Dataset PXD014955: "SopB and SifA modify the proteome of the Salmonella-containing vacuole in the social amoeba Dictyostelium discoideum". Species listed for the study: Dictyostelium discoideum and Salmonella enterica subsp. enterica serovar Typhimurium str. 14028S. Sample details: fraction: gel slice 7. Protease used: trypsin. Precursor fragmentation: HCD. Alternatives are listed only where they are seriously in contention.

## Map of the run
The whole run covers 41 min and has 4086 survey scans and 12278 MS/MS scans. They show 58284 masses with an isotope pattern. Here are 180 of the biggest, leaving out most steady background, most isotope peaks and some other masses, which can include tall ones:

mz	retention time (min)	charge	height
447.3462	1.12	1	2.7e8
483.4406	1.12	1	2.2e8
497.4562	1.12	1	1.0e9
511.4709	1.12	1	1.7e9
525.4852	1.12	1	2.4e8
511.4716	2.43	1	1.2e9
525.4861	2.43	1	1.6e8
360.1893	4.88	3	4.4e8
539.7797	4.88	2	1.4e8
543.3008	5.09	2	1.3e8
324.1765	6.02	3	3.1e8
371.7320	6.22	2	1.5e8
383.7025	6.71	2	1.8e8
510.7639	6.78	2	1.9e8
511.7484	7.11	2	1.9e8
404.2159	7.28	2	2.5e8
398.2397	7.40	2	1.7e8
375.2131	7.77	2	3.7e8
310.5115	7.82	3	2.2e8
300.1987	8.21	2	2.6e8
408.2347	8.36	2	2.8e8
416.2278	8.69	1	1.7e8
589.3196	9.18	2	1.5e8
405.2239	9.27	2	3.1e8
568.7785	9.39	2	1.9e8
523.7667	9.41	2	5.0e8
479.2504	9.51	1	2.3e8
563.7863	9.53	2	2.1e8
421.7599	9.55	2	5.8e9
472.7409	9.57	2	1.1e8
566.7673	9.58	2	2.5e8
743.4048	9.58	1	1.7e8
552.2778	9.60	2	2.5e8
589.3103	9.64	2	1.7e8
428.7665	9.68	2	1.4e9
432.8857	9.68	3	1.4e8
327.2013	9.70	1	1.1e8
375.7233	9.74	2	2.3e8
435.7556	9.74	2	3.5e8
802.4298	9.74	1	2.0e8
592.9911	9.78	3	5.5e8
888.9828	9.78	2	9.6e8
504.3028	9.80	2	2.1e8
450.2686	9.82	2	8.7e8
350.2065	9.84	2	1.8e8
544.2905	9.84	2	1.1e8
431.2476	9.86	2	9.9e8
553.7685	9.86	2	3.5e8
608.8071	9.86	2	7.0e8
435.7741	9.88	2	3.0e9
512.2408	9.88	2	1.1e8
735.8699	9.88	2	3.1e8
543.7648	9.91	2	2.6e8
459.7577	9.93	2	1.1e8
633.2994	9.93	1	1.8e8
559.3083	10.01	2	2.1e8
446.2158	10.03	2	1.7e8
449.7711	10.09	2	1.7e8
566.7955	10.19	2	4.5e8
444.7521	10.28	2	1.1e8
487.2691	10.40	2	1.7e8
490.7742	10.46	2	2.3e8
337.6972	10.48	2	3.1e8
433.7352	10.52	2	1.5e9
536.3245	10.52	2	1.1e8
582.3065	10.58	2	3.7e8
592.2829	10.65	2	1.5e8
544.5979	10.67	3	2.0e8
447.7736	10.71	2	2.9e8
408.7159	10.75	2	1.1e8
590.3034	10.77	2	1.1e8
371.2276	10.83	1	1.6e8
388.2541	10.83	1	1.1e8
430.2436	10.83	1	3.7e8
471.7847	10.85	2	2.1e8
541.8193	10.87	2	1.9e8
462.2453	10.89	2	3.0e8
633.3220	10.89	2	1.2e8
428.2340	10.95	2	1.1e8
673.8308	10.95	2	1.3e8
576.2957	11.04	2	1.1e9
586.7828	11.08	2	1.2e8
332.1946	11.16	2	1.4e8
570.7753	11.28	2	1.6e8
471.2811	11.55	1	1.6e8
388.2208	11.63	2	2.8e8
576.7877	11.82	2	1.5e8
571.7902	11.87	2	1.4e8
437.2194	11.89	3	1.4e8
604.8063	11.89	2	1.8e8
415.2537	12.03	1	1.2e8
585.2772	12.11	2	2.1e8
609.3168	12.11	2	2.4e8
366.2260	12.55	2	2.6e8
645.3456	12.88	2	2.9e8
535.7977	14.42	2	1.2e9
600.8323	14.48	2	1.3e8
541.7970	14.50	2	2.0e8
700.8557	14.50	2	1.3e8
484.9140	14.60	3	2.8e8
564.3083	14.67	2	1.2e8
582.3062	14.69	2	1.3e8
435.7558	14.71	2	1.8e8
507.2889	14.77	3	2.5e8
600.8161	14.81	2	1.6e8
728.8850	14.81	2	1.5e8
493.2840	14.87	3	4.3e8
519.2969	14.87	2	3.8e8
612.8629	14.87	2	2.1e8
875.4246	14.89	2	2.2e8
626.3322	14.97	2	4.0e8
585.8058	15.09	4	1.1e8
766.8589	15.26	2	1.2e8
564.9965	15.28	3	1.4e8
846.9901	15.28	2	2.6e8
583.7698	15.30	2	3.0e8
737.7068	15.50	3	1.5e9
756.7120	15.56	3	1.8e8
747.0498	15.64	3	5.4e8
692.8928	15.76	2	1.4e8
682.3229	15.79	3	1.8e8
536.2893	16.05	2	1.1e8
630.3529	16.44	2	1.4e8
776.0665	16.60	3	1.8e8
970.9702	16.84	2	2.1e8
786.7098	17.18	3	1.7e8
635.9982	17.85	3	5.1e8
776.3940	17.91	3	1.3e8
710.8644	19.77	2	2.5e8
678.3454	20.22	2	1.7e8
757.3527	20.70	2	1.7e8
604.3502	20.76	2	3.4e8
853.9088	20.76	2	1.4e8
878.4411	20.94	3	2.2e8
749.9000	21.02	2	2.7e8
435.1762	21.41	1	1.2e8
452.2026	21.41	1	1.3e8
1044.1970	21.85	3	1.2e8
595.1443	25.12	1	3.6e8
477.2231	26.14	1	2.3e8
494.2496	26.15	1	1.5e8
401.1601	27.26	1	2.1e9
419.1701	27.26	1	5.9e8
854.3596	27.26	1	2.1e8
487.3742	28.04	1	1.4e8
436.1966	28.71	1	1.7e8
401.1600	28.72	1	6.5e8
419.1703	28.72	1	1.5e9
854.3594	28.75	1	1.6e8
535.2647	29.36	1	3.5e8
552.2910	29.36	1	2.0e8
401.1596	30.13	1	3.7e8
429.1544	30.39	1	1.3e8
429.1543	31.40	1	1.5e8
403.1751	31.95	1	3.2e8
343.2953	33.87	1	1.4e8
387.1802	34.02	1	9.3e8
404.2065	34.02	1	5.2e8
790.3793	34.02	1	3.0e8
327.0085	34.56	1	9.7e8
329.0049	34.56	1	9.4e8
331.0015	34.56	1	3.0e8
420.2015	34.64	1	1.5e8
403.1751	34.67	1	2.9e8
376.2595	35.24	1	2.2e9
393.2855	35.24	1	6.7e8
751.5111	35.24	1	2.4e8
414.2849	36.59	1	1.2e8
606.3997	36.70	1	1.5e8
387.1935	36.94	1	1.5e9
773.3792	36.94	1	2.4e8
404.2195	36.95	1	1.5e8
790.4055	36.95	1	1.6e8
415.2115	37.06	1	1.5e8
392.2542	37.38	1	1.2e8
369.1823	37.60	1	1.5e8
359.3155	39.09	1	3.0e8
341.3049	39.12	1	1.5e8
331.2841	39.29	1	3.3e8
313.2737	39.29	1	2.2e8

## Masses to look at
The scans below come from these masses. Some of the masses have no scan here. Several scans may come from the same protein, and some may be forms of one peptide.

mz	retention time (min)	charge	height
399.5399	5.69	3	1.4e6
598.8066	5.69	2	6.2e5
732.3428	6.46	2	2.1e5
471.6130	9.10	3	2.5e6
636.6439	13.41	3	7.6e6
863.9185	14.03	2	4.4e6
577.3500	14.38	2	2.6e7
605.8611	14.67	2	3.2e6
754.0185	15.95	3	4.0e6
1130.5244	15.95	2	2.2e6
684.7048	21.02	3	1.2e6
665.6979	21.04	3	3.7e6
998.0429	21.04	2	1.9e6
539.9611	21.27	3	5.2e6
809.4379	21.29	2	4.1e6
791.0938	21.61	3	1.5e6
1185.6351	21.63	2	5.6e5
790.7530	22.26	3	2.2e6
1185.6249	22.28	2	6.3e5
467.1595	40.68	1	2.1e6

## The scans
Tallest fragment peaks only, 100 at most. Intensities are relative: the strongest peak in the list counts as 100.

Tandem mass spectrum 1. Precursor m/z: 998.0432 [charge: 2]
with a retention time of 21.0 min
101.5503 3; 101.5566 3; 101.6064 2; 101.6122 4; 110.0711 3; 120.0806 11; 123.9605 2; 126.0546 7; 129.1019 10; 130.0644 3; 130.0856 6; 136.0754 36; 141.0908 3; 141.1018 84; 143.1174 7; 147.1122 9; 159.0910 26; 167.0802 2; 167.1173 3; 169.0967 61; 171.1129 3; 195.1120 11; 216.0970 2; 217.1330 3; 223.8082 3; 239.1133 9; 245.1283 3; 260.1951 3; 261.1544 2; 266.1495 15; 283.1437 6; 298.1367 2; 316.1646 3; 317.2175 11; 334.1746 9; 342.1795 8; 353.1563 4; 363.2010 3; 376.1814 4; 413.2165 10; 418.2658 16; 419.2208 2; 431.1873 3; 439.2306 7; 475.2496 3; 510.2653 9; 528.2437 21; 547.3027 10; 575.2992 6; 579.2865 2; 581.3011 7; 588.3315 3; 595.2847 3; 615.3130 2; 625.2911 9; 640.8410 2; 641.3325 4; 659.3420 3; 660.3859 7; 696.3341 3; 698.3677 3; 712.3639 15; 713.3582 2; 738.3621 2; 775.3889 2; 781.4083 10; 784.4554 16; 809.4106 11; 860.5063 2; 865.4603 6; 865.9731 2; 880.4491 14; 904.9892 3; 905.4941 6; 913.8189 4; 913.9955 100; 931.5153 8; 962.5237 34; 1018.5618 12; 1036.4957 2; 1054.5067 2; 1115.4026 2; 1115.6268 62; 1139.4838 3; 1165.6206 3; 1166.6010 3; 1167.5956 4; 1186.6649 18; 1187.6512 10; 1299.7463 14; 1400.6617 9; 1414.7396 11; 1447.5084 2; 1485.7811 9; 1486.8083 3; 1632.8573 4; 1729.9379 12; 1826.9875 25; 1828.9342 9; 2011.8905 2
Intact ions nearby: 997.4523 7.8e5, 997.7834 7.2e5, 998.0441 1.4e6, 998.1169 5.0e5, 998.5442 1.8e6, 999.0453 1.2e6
Assigned peaks: Imm-F at 120.08; y1-H2O at 129.10; y1-NH3 at 130.09; a2 at 141.10; int. GI-CO at 143.12; y1 at 147.11; int. PP-CO at 167.12; b2 at 169.10; int. GI at 171.11; int. PP at 195.11; int. PF-CO at 217.13; int. PF at 245.13; y2 at 260.20; b3 at 266.15; int. PFA at 316.16; y3 at 317.22; int. PPF at 342.18; b4 at 363.20; int. PPFA at 413.22; y4 at 418.27; int. PFAD at 431.19; int. PPPF at 439.23; b5 at 510.27; int. PPFAD at 528.24; y5 at 547.30; b6 at 581.30; int. PFADLA at 615.31; int. PPPFAD at 625.29; y6 at 660.39; b7 at 696.33; b8 at 809.41; y8 at 860.51; y17++ at 865.46; b9 at 880.45; y18-H2O++ at 904.99; y18-NH3++ at 905.49; y18++ at 914.00; y19++ at 962.52; y10 at 1018.56; y11 at 1115.63; y12 at 1186.66; y13 at 1299.75; y16 at 1632.86; y17 at 1729.94; y18 at 1826.99
Best hit: APPPFADLAPSASILETGIK (prob. 99%)

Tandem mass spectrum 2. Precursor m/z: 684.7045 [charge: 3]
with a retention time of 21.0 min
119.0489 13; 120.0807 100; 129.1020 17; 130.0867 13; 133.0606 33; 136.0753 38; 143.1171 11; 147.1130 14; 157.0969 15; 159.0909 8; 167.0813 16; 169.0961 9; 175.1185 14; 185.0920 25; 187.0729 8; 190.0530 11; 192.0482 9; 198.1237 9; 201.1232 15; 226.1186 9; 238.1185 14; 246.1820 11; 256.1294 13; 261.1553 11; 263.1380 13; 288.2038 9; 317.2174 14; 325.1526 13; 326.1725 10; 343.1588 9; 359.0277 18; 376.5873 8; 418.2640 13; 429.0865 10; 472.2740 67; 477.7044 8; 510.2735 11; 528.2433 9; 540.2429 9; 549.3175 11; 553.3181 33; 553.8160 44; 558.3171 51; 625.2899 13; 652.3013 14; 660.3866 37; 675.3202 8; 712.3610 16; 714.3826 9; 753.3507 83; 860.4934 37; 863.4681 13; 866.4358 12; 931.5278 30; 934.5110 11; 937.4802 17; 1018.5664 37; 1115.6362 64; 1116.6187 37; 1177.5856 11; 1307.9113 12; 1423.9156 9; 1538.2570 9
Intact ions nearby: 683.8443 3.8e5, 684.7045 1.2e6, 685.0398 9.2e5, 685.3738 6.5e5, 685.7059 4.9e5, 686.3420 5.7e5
Against scan 1, the neutral mass is about 57.02 Da heavier. Recurring here: scan 1's b5, y1, y3, y4, y6, y8, y10 and y11. Shifted by that mass: scan 1's b7 to 753.35, b8 to 866.44, b9 to 937.48.
Assigned peaks: Imm-F at 120.08; y1-H2O at 129.10; y1-NH3 at 130.09; y1 at 147.11; int. PS-CO at 157.10; int. PS-H2O at 167.08; b2 at 169.10; int. PS at 185.09; y4-NH3++ at 201.12; int. APS-H2O at 238.12; int. APS at 256.13; y3 at 317.22; int. PSAS at 343.16; y4 at 418.26; b5 at 510.27; y11-H2O++ at 549.32; y11++ at 558.32; y6 at 660.39; b7 at 753.35; y8 at 860.49; b8 at 866.44; y9 at 931.53; b9 at 937.48; y10 at 1018.57; y11 at 1115.64
Best hit: APPPFAD(cam)LAPSASILETGIK (prob. 55%); (cam)-APPPFADLAPSASILETGIK (prob. 15%); another sequence or form (prob. 30%)
Positional isomers that this scan does not fully resolve.

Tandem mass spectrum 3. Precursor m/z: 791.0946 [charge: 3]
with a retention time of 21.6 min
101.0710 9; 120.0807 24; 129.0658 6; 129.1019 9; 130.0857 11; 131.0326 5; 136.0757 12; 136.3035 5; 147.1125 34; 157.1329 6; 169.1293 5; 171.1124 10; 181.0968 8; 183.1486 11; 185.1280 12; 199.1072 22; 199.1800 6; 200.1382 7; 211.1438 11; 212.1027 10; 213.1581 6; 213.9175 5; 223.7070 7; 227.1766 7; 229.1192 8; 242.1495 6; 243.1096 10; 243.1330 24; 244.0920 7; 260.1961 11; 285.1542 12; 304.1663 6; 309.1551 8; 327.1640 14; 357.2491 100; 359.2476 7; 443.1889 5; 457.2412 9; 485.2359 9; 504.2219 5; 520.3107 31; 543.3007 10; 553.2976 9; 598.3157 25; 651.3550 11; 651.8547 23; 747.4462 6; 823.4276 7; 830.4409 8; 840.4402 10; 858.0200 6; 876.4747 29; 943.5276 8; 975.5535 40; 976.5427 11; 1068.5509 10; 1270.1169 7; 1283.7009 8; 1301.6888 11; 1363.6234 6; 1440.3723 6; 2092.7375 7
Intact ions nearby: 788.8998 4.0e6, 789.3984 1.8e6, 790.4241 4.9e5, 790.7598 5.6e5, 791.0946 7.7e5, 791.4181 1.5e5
Assigned peaks: Imm-Q at 101.07; y1-H2O at 129.10; y1-NH3 at 130.09; Imm-Y at 136.08; y1 at 147.11; a2 at 157.13; int. GI at 171.11; int. PT-H2O at 181.10; int. PI-CO at 183.15; b2 at 185.13; int. PT at 199.11; int. IL-CO at 199.18; int. PI at 211.14; int. IL at 227.18; int. LD at 229.12; int. LE at 243.13; int. EN at 244.09; y2 at 260.20; int. NGI at 285.15; int. PTQ-H2O at 309.16; int. PTQ at 327.16; y3 at 357.25; a5 at 457.24; b5 at 485.24; y4 at 520.31; y9-H2O++ at 543.30; b6 at 598.32; y11++ at 651.36; y11++ isotope at 651.85; y6 at 747.45; b8-NH3 at 823.43; b8 at 840.44; y7 at 876.47; y8 at 975.55; b10 at 1068.55; y11-H2O at 1283.70; y11 at 1301.69
Best hit: LAENGILELDPTQVENIYPIK selected as M+2 (prob. 99%)

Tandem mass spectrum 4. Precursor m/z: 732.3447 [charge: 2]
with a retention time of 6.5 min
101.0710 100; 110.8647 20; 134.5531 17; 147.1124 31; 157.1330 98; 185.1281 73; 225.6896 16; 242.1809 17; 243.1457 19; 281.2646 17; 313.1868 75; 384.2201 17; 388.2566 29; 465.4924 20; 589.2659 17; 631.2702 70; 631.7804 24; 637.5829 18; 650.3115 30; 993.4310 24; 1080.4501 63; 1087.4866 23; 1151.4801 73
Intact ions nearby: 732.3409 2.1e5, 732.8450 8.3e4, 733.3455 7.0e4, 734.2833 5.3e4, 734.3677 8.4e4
Assigned peaks: Imm-Q at 101.07; y1 at 147.11; a2 at 157.13; b2 at 185.13; b3 at 313.19; b4 at 384.22; y4 at 388.26; y12-H2O++ at 631.27; y12-NH3++ at 631.78; y6 at 650.31; y9 at 993.43; y10 at 1080.45; y11 at 1151.48
Best hit: ALQASNNDM(ox)DGAIK (prob. 95%)

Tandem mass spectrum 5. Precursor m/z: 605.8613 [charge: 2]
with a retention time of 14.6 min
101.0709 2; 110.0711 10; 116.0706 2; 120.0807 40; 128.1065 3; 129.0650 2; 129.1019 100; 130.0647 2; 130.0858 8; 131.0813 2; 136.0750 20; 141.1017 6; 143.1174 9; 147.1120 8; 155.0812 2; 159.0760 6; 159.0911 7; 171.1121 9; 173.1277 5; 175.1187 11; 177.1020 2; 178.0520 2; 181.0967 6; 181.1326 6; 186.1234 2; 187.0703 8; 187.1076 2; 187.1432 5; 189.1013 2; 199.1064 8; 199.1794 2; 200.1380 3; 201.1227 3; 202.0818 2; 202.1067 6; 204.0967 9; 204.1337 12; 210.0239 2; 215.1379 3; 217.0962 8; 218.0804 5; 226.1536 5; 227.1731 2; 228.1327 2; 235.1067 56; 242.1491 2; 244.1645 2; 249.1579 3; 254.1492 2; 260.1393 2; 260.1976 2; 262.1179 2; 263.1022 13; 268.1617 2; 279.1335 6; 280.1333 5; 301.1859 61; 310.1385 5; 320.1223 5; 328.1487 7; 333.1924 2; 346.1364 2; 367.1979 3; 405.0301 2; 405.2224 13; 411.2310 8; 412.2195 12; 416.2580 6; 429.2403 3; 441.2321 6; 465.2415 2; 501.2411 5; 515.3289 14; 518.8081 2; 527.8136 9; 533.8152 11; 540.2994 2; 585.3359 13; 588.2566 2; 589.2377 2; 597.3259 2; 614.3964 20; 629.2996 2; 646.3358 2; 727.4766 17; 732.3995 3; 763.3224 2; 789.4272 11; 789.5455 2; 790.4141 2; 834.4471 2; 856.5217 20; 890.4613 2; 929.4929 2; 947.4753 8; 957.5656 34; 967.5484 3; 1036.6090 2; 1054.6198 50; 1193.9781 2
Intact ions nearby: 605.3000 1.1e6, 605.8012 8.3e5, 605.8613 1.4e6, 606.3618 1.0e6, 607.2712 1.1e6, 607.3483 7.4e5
Assigned peaks: Imm-Q at 101.07; a1 at 129.10; y1 at 175.12; a2 at 226.15; b2 at 254.15; int. PTE-H2O at 310.14; int. PTE at 328.15; y3 at 416.26; int. PTEL at 441.23; y4 at 515.33; y9-H2O++ at 518.81; y9++ at 527.81; int. PTELV at 540.30; b5 at 597.33; y5 at 614.40; y6 at 727.48; y7 at 856.52; y8 at 957.57; b9 at 1036.61; y9 at 1054.62
Best hit: (cam)-VPTELVVQLR (prob. 90%)

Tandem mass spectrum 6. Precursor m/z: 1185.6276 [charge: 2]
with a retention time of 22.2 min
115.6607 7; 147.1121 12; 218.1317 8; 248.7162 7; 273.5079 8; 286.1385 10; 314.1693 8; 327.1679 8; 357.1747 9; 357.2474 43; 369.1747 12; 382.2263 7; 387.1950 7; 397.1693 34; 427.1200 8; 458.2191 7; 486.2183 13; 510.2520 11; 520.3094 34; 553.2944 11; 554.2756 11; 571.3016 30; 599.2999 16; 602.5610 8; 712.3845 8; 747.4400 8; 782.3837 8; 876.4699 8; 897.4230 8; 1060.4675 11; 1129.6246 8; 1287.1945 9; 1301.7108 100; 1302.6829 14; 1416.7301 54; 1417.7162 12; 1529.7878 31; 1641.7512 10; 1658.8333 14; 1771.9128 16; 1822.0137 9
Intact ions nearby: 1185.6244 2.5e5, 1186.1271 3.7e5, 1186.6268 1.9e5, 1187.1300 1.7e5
Assigned peaks: y1 at 147.11; int. N(deam)GI at 286.14; b3 at 314.17; int. QVE at 357.17; y3 at 357.25; a5 at 458.22; b5 at 486.22; y4 at 520.31; a6 at 571.30; b6 at 599.30; b7 at 712.38; y6 at 747.44; y7 at 876.47; y11 at 1301.71; y12 at 1416.73
Best hit: LAEN(deam)GILELDPTQVENIYPIK (prob. 95%)

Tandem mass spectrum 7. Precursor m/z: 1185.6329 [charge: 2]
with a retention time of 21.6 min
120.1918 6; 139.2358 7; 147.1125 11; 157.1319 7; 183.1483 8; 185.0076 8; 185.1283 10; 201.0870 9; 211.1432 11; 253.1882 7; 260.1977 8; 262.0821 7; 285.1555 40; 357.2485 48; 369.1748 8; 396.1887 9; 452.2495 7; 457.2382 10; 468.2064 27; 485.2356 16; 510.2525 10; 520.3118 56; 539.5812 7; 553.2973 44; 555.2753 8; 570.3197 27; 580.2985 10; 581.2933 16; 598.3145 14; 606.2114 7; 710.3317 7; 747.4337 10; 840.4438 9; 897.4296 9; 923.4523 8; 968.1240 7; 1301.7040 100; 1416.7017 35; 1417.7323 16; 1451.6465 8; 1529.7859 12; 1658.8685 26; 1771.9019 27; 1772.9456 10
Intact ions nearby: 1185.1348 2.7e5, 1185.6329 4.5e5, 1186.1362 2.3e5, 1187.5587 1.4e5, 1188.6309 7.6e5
Assigned peaks: y1 at 147.11; a2 at 157.13; int. PI-CO at 183.15; b2 at 185.13; int. AE at 201.09; int. PI at 211.14; y2 at 260.20; int. NGI at 285.16; y3 at 357.25; a5 at 457.24; b5-NH3 at 468.21; b5 at 485.24; y4 at 520.31; int. PTQVE at 555.28; a6 at 570.32; b6-H2O at 580.30; b6-NH3 at 581.29; b6 at 598.31; y6 at 747.43; b8 at 840.44; y11 at 1301.70; y14 at 1658.87
Best hit: LAENGILELDPTQVENIYPIK selected as M+1 (prob. 99%)

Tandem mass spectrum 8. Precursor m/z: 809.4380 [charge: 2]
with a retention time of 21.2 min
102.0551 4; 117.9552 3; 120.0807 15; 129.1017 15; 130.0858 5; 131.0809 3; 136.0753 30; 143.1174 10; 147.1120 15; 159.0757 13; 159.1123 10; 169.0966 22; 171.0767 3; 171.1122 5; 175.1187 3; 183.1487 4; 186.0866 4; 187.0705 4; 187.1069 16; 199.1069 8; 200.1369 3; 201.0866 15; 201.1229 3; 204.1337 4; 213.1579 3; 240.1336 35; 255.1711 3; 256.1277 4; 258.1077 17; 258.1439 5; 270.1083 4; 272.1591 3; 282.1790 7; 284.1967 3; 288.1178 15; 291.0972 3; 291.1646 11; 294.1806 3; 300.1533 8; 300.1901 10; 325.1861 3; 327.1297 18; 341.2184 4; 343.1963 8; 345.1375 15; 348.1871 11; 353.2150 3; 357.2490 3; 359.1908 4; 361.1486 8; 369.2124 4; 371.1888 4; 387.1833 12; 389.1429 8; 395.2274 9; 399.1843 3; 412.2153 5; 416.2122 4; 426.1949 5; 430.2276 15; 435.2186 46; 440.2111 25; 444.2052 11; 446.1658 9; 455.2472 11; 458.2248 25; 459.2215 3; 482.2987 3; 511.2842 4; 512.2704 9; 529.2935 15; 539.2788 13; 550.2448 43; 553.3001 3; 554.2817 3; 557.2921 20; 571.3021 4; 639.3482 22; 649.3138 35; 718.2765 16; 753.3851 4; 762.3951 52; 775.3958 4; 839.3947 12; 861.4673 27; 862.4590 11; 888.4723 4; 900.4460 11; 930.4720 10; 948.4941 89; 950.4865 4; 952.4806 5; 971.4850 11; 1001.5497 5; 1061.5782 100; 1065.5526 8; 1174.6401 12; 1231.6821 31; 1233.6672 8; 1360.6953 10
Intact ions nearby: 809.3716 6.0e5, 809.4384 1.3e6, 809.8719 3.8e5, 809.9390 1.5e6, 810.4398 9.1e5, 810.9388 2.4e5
Assigned peaks: Imm-E at 102.06; y1-H2O at 129.10; y1-NH3 at 130.09; int. SA-CO at 131.08; int. GI-CO at 143.12; y1 at 147.11; int. SA at 159.08; a2 at 159.11; b2-H2O at 169.10; int. GI at 171.11; int. EG at 187.07; b2 at 187.11; int. AE at 201.09; int. IS at 201.12; y2 at 204.13; int. VL at 213.16; b3-H2O at 240.13; int. AEG at 258.11; b3 at 258.14; int. SAE-H2O at 270.11; int. ISV-H2O at 282.18; int. GII at 284.20; int. SAE at 288.12; y3 at 291.16; int. EGI at 300.15; int. ISV at 300.19; int. SAEG at 345.14; y4 at 348.19; a4 at 359.19; int. AEGI at 371.19; b4 at 387.18; a5 at 416.21; b5-H2O at 426.19; y5 at 435.22; b5 at 444.21; a6 at 529.29; b6-H2O at 539.28; y6 at 550.24; b6 at 557.29; y7 at 649.31; y8 at 762.40; y9 at 861.47; y10 at 948.49; y11 at 1061.58; y13 at 1231.68
Best hit: VSAEGIISVLVDSGSGK (prob. 99%)

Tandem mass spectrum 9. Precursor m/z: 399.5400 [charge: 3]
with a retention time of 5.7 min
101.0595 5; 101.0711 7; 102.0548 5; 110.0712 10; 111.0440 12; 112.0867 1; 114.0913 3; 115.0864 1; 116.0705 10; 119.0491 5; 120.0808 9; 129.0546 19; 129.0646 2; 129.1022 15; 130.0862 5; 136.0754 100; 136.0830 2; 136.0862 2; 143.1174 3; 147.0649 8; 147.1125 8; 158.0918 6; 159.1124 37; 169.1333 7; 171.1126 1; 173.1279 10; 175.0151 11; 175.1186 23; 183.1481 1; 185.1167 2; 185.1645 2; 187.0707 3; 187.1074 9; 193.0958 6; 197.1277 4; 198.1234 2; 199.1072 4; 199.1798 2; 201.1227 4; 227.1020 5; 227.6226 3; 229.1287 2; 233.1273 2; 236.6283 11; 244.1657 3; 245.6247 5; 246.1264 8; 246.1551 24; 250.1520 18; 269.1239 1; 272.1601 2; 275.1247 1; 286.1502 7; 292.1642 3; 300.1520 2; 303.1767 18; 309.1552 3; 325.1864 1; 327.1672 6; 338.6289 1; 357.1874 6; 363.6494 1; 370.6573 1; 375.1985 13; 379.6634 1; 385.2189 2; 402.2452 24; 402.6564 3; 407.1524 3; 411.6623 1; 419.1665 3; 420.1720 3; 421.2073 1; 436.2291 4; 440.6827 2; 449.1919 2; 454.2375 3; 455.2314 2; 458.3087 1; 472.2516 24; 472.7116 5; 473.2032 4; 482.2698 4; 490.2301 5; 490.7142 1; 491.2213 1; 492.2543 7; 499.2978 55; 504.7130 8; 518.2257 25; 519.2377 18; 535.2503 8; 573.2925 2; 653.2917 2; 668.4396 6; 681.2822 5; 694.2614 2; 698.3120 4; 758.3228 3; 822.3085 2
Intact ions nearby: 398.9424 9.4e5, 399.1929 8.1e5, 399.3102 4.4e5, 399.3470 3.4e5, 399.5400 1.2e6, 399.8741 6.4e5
Assigned peaks: Imm-Q at 101.07; Imm-E at 102.05; Imm-R-NH3 at 112.09; Imm-Y at 136.08; y1-NH3 at 158.09; y1 at 175.12; y4++ at 250.15; y2-NH3 at 286.15; b2 at 292.16; y2 at 303.18; int. PVQ at 325.19; y3-NH3 at 385.22; y3 at 402.25; int. YEN at 407.15; b3 at 421.21; y4-NH3 at 482.27; y4 at 499.30; b4-NH3 at 518.23; b4 at 535.25; b5-NH3 at 681.28; b5 at 698.31
Best hit: KYENYPVQR (prob. 99%)

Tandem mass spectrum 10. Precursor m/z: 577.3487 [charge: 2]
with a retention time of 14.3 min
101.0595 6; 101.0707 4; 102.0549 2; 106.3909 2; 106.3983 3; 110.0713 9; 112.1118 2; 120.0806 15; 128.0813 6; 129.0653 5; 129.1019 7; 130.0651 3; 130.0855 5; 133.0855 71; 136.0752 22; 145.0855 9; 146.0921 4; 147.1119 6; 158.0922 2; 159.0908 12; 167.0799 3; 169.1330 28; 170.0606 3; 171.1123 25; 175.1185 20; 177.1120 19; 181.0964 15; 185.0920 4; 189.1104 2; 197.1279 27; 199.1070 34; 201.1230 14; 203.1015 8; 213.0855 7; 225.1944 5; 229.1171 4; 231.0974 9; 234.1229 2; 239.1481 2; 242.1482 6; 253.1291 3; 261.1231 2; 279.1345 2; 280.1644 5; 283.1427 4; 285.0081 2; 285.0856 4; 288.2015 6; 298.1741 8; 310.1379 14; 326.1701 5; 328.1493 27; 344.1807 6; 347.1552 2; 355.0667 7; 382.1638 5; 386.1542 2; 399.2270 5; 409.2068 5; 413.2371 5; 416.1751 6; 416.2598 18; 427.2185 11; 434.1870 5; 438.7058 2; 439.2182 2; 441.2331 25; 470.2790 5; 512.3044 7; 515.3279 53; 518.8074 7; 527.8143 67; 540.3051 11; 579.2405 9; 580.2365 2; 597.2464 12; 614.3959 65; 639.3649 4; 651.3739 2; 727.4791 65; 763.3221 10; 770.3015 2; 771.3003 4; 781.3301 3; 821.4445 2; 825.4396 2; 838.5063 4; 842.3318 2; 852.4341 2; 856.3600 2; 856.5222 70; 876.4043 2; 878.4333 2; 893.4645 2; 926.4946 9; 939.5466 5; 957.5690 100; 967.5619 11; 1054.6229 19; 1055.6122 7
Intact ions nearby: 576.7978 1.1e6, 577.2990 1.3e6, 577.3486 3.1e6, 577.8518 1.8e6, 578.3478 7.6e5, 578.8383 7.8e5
Against scan 5, the neutral mass is about 57.03 Da lighter. Shared peaks include scan 5's y3, y4, y5, y6, y7, y8, y9 and y9++. Shifted by that mass: that scan's b2 to 197.13, b5 to 540.31.
Assigned peaks: Imm-Q at 101.07; Imm-E at 102.05; y1-NH3 at 158.09; a2 at 169.13; int. PT-CO at 171.11; y1 at 175.12; int. PT-H2O at 181.10; b2 at 197.13; int. PT at 199.11; int. TE-CO at 203.10; int. TE-H2O at 213.09; int. TE at 231.10; int. QL at 242.15; b3-H2O at 280.16; y2 at 288.20; b3 at 298.17; int. PTE-H2O at 310.14; int. TEL-H2O at 326.17; int. PTE at 328.15; int. TEL at 344.18; b4-H2O at 409.21; y3 at 416.26; b4 at 427.22; int. PTEL at 441.23; y8-H2O++ at 470.28; a5 at 512.30; y4 at 515.33; y9-H2O++ at 518.81; y9++ at 527.81; b5 at 540.31; y5 at 614.40; b6 at 639.36; y6 at 727.48; y7-H2O at 838.51; y7 at 856.52; y8 at 957.57; y9 at 1054.62
Best hit: VPTELVVQLR (prob. 99%)

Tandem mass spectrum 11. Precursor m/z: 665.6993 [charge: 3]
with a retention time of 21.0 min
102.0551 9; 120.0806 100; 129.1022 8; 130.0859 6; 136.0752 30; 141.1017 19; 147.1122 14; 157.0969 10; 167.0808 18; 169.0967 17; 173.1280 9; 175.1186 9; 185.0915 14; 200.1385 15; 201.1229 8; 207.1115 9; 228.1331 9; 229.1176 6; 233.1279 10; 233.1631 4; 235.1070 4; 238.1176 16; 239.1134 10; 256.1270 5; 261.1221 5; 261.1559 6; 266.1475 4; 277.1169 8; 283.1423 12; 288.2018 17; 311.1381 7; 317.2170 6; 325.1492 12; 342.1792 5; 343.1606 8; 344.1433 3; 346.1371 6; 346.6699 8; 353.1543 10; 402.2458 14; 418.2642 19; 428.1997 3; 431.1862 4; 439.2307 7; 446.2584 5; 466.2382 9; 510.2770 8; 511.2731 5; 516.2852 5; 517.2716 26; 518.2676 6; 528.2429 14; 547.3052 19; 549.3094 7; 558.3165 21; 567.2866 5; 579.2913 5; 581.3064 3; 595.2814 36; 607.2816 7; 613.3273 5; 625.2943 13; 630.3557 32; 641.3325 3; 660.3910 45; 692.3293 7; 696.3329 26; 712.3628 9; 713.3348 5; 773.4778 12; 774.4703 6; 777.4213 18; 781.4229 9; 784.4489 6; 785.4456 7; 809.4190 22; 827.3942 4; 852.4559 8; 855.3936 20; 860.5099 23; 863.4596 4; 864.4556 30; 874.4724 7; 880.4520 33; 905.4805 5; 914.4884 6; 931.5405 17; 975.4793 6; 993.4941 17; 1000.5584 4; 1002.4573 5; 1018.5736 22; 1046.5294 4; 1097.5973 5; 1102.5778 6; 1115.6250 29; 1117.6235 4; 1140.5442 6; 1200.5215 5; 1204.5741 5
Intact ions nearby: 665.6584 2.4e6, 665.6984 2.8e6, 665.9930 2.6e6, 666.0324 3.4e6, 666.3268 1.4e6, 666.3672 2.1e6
The same neutral mass as scan 1, in a different charge state and at about the same time. Recurring here: that scan's y1, y3, y4, y5, y6, y8, y10 and y11.
Assigned peaks: Imm-E at 102.06; Imm-F at 120.08; y1-H2O at 129.10; y1-NH3 at 130.09; a2 at 141.10; y1 at 147.11; int. PS-CO at 157.10; int. PS-H2O at 167.08; b2 at 169.10; int. PS at 185.09; y4-NH3++ at 201.12; int. DL at 229.12; int. APS-H2O at 238.12; int. APS at 256.13; b3 at 266.15; y3 at 317.22; int. PPF at 342.18; int. PSAS at 343.16; y4 at 418.26; int. PPPF at 439.23; int. PPFAD at 528.24; y5 at 547.31; y11-H2O++ at 549.31; y11++ at 558.32; b6 at 581.31; int. PPPFAD at 625.29; y6 at 660.39; b7 at 696.33; y7 at 773.48; a8 at 781.42; b8 at 809.42; a9 at 852.46; y8 at 860.51; b9 at 880.45; y18-NH3++ at 905.48; y9 at 931.54; y10-H2O at 1000.56; y10 at 1018.57; b11-H2O at 1046.53; y11 at 1115.63
Best hit: APPPFADLAPSASILETGIK (prob. 99%)

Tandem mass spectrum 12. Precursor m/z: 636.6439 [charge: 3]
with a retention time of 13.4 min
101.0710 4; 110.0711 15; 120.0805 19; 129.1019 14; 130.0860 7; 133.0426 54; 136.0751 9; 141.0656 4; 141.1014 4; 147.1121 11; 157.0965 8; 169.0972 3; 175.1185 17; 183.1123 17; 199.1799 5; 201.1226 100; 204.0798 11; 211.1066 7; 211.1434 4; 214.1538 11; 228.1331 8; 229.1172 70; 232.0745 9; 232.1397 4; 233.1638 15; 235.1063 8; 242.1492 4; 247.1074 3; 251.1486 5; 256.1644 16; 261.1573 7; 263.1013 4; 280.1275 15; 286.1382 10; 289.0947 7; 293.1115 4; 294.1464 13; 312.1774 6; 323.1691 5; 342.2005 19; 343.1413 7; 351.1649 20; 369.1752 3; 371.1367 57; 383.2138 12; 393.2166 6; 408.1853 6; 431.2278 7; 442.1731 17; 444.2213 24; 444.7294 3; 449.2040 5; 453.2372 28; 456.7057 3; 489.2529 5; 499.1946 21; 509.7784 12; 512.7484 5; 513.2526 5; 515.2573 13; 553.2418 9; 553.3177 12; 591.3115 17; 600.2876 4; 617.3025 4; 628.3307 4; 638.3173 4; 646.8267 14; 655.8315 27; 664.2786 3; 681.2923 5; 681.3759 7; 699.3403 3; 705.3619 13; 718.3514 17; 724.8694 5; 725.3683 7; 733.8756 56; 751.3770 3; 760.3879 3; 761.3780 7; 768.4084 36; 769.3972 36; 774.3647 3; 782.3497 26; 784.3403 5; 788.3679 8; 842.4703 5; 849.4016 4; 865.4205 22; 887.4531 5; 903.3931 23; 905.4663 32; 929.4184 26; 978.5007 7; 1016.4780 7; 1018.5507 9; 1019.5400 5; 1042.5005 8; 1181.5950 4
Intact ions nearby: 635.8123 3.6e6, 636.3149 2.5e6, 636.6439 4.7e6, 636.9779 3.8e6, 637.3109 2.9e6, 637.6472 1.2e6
Assigned peaks: Imm-Q at 101.07; Imm-H at 110.07; Imm-C(cam) at 133.04; Imm-Y at 136.08; y1 at 175.12; a2 at 183.11; b2 at 211.11; int. AGV at 228.13; int. GIA at 242.15; int. GVE at 286.14; int. C(cam)AG at 289.09; y2 at 312.18; a3 at 343.14; b3 at 371.14; y3 at 383.21; b4 at 442.17; int. GVEY at 449.20; y8++ at 453.24; b5 at 499.19; y9++ at 509.78; y5 at 553.32; y10++ at 591.31; y11-H2O++ at 646.83; y11++ at 655.83; y6 at 681.38; y12++ at 705.36; y13-H2O++ at 724.87; y13-NH3++ at 725.37; y13++ at 733.88; y7-NH3 at 751.38; y14-H2O++ at 760.39; y7 at 768.41; y14++ at 769.40; y15++ at 849.40; y8-H2O at 887.45; y8 at 905.47; y9 at 1018.55
Best hit: (pyro)-QVC(cam)AGVEYLHSQGIAHR (prob. 99%)

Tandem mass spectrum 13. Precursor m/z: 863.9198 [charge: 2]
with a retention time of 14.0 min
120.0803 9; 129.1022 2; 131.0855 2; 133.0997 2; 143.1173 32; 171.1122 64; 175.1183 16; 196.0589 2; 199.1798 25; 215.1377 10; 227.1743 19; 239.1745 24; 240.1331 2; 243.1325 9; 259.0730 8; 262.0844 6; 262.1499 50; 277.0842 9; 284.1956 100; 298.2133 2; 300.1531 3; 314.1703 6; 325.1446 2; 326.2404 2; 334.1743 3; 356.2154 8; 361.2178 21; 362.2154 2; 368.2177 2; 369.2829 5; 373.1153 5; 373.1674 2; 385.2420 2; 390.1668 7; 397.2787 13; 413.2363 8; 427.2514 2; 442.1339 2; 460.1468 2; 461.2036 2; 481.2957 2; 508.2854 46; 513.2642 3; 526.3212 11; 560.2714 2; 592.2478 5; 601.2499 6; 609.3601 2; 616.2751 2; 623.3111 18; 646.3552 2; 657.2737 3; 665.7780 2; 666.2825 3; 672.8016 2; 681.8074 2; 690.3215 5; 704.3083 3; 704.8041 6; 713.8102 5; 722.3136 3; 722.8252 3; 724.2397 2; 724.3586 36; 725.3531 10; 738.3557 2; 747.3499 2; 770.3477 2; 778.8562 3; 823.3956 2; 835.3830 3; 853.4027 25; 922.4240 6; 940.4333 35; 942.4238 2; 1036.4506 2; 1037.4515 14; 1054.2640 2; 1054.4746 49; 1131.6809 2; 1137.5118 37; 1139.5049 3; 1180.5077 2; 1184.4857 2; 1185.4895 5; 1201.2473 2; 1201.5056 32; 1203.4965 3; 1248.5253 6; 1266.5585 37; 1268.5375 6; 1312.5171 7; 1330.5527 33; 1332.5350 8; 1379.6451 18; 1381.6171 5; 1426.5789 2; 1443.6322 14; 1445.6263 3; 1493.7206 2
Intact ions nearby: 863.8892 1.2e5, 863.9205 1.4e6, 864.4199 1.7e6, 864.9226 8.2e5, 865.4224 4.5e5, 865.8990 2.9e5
Assigned peaks: Imm-F at 120.08; a2 at 143.12; b2 at 171.11; y1 at 175.12; int. IL-CO at 199.18; int. LE-CO at 215.14; int. IL at 227.17; int. LE at 243.13; int. EM(ox)-H2O at 259.07; int. M(ox)N at 262.08; y2 at 262.15; int. EM(ox) at 277.08; b3 at 284.20; int. VIL at 326.24; int. FVS at 334.17; int. ILE at 356.22; y3 at 361.22; a4 at 369.28; int. LEM(ox) at 390.17; b4 at 397.28; y4 at 508.29; b5 at 526.32; y10-H2O++ at 592.25; b6-CH4SO at 609.36; y5 at 623.31; y11++ at 665.78; y11++ isotope at 666.28; y12-NH3++ at 713.81; y6 at 724.36; y13-NH3++ at 770.35; y13++ at 778.86; y7-H2O at 835.38; y7 at 853.40; y8-H2O at 922.42; y8 at 940.43; y9-NH3 at 1037.45; y9 at 1054.47; y10-CH4SO at 1137.51; y10-NH3 at 1184.49; y10 at 1201.51; y11-CH4SO at 1266.56; y11 at 1330.55; y12-CH4SO at 1379.65; y12 at 1443.63
Best hit: AVILEM(ox)NSETDFVSR (prob. 99%)

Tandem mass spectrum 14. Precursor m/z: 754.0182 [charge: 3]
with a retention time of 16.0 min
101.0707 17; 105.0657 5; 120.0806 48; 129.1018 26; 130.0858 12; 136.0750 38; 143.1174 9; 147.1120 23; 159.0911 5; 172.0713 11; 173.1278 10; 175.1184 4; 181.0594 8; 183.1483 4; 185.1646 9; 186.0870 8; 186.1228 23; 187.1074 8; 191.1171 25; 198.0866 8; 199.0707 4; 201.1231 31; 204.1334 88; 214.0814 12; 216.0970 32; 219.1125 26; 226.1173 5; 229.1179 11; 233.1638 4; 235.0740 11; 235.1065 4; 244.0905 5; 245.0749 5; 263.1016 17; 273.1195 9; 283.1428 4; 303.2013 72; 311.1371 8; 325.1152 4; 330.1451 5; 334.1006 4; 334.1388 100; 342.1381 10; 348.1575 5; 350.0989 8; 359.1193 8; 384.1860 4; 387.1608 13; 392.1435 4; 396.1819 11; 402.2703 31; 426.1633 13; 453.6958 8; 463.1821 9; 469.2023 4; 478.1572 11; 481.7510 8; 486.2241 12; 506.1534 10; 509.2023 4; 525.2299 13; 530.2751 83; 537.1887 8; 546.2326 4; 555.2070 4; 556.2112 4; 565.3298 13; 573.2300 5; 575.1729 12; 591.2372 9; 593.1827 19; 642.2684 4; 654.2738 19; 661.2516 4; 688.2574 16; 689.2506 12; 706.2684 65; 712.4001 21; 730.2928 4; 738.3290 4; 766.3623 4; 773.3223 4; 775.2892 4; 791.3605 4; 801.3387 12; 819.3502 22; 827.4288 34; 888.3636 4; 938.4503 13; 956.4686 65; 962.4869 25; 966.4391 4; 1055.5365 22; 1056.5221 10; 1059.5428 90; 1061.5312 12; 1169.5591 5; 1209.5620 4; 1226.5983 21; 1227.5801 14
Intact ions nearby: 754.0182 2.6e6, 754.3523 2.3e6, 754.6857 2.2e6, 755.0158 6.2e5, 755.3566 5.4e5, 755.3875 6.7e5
Assigned peaks: Imm-Q at 101.07; Imm-F at 120.08; y1-H2O at 129.10; y1-NH3 at 130.09; Imm-Y at 136.08; y1 at 147.11; int. GN at 172.07; a2 at 173.13; int. QG at 186.09; y2-H2O at 186.12; y2-NH3 at 187.11; int. SQ-H2O at 198.09; b2 at 201.12; y2 at 204.13; int. SQ at 216.10; int. DI at 229.12; int. SM(ox) at 235.07; int. DF-CO at 235.11; int. DQ at 244.09; int. ED at 245.07; int. DF at 263.10; int. SQG at 273.12; int. FY-CO at 283.14; y3 at 303.20; int. FY at 311.14; b3-H2O at 330.15; b3 at 348.16; int. SM(ox)D at 350.10; int. DQD at 359.12; int. SQGN at 387.16; int. EDF at 392.14; y4 at 402.27; int. DFY at 426.16; b4 at 463.18; int. SM(ox)DQ at 478.16; int. M(ox)DQD at 506.15; int. DFYV at 525.23; int. EDFY at 555.21; y5 at 565.33; b5-H2O at 573.23; b5 at 591.24; b6-CH4SO at 642.27; b6-H2O at 688.26; b6 at 706.27; y6 at 712.40; a7 at 791.36; b7-H2O at 801.34; b7 at 819.35; y7 at 827.43; b8-H2O at 888.36; y8-H2O at 938.45; y8 at 956.47; y9 at 1055.54; y11-NH3 at 1209.56; y11 at 1226.60
Best hit: ISM(ox)DQDISQGNVEDFYVVGK (prob. 99%)

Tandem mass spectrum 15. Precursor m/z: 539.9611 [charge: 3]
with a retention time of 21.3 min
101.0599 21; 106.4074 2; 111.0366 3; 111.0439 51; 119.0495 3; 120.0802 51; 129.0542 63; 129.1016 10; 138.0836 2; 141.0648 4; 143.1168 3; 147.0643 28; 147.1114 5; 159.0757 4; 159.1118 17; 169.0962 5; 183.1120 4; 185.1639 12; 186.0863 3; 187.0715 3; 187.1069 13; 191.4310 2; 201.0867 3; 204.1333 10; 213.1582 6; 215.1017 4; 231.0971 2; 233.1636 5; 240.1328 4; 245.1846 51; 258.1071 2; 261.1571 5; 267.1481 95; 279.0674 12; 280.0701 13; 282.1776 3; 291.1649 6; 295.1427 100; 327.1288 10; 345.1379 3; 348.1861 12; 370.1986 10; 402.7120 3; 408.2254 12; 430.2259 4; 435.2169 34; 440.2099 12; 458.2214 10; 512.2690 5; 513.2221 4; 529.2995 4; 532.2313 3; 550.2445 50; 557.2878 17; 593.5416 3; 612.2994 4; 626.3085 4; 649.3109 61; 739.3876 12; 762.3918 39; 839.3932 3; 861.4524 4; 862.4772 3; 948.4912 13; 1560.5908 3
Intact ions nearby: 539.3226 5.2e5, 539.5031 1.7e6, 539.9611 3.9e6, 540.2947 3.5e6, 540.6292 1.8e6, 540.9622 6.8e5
The same neutral mass as scan 8, in a different charge state and at about the same time. Recurring here: that scan's y3, y4, y5, y6, y7, y8, y9 and y10.
Assigned peaks: y1-H2O at 129.10; y1 at 147.11; a2 at 159.11; b2-H2O at 169.10; b2 at 187.11; y2 at 204.13; b3-H2O at 240.13; int. AEG at 258.11; y3 at 291.16; int. SAEG at 345.14; y4 at 348.19; y5 at 435.22; y6-H2O at 532.23; y6 at 550.24; b6 at 557.29; y7 at 649.31; b8-H2O at 739.39; y8 at 762.39; y9 at 861.45; y10 at 948.49
Best hit: VSAEGIISVLVDSGSGK (prob. 99%)

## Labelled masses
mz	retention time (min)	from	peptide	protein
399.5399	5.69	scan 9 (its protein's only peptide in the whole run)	KYENYPVQR	abpF (rests on one peptide)
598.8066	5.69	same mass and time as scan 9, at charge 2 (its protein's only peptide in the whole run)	KYENYPVQR	abpF (rests on one peptide)
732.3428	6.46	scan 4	ALQASNNDM(ox)DGAIK	tsfm
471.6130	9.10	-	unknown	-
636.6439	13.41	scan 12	(pyro)-QVC(cam)AGVEYLHSQGIAHR	DDB_G0275057
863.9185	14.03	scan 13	AVILEM(ox)NSETDFVSR	tsfm
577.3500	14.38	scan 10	VPTELVVQLR	tsfm
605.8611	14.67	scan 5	(cam)-VPTELVVQLR	tsfm
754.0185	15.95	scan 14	ISM(ox)DQDISQGNVEDFYVVGK	DDB_G0275057
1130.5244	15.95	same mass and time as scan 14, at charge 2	ISM(ox)DQDISQGNVEDFYVVGK	DDB_G0275057
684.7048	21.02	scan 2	APPPFAD(cam)LAPSASILETGIK (uncertain)	atp5f1b, if the peptide is right
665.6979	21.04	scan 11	APPPFADLAPSASILETGIK	atp5f1b
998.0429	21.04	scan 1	APPPFADLAPSASILETGIK	atp5f1b
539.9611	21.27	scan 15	VSAEGIISVLVDSGSGK	tsfm
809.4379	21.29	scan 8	VSAEGIISVLVDSGSGK	tsfm
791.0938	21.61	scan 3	LAENGILELDPTQVENIYPIK selected as M+2	tsfm
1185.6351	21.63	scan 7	LAENGILELDPTQVENIYPIK selected as M+1	tsfm
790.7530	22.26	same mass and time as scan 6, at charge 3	LAEN(deam)GILELDPTQVENIYPIK	tsfm
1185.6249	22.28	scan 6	LAEN(deam)GILELDPTQVENIYPIK	tsfm
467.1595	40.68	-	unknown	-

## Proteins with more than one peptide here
- Scans 3, 4, 5, 6, 7, 8, 10, 13 and 15: 5 peptides of Elongation factor Ts, mitochondrial (tsfm, Q54LV3). These scans cover residues 46-55, 68-81, 98-129 and 154-174 of its 355 residues.
- Scans 12 and 14: 2 peptides of Probable myosin light chain kinase DDB_G0275057 (DDB_G0275057, Q869W6). These scans cover residues 41-60 and 161-177 of its 349 residues.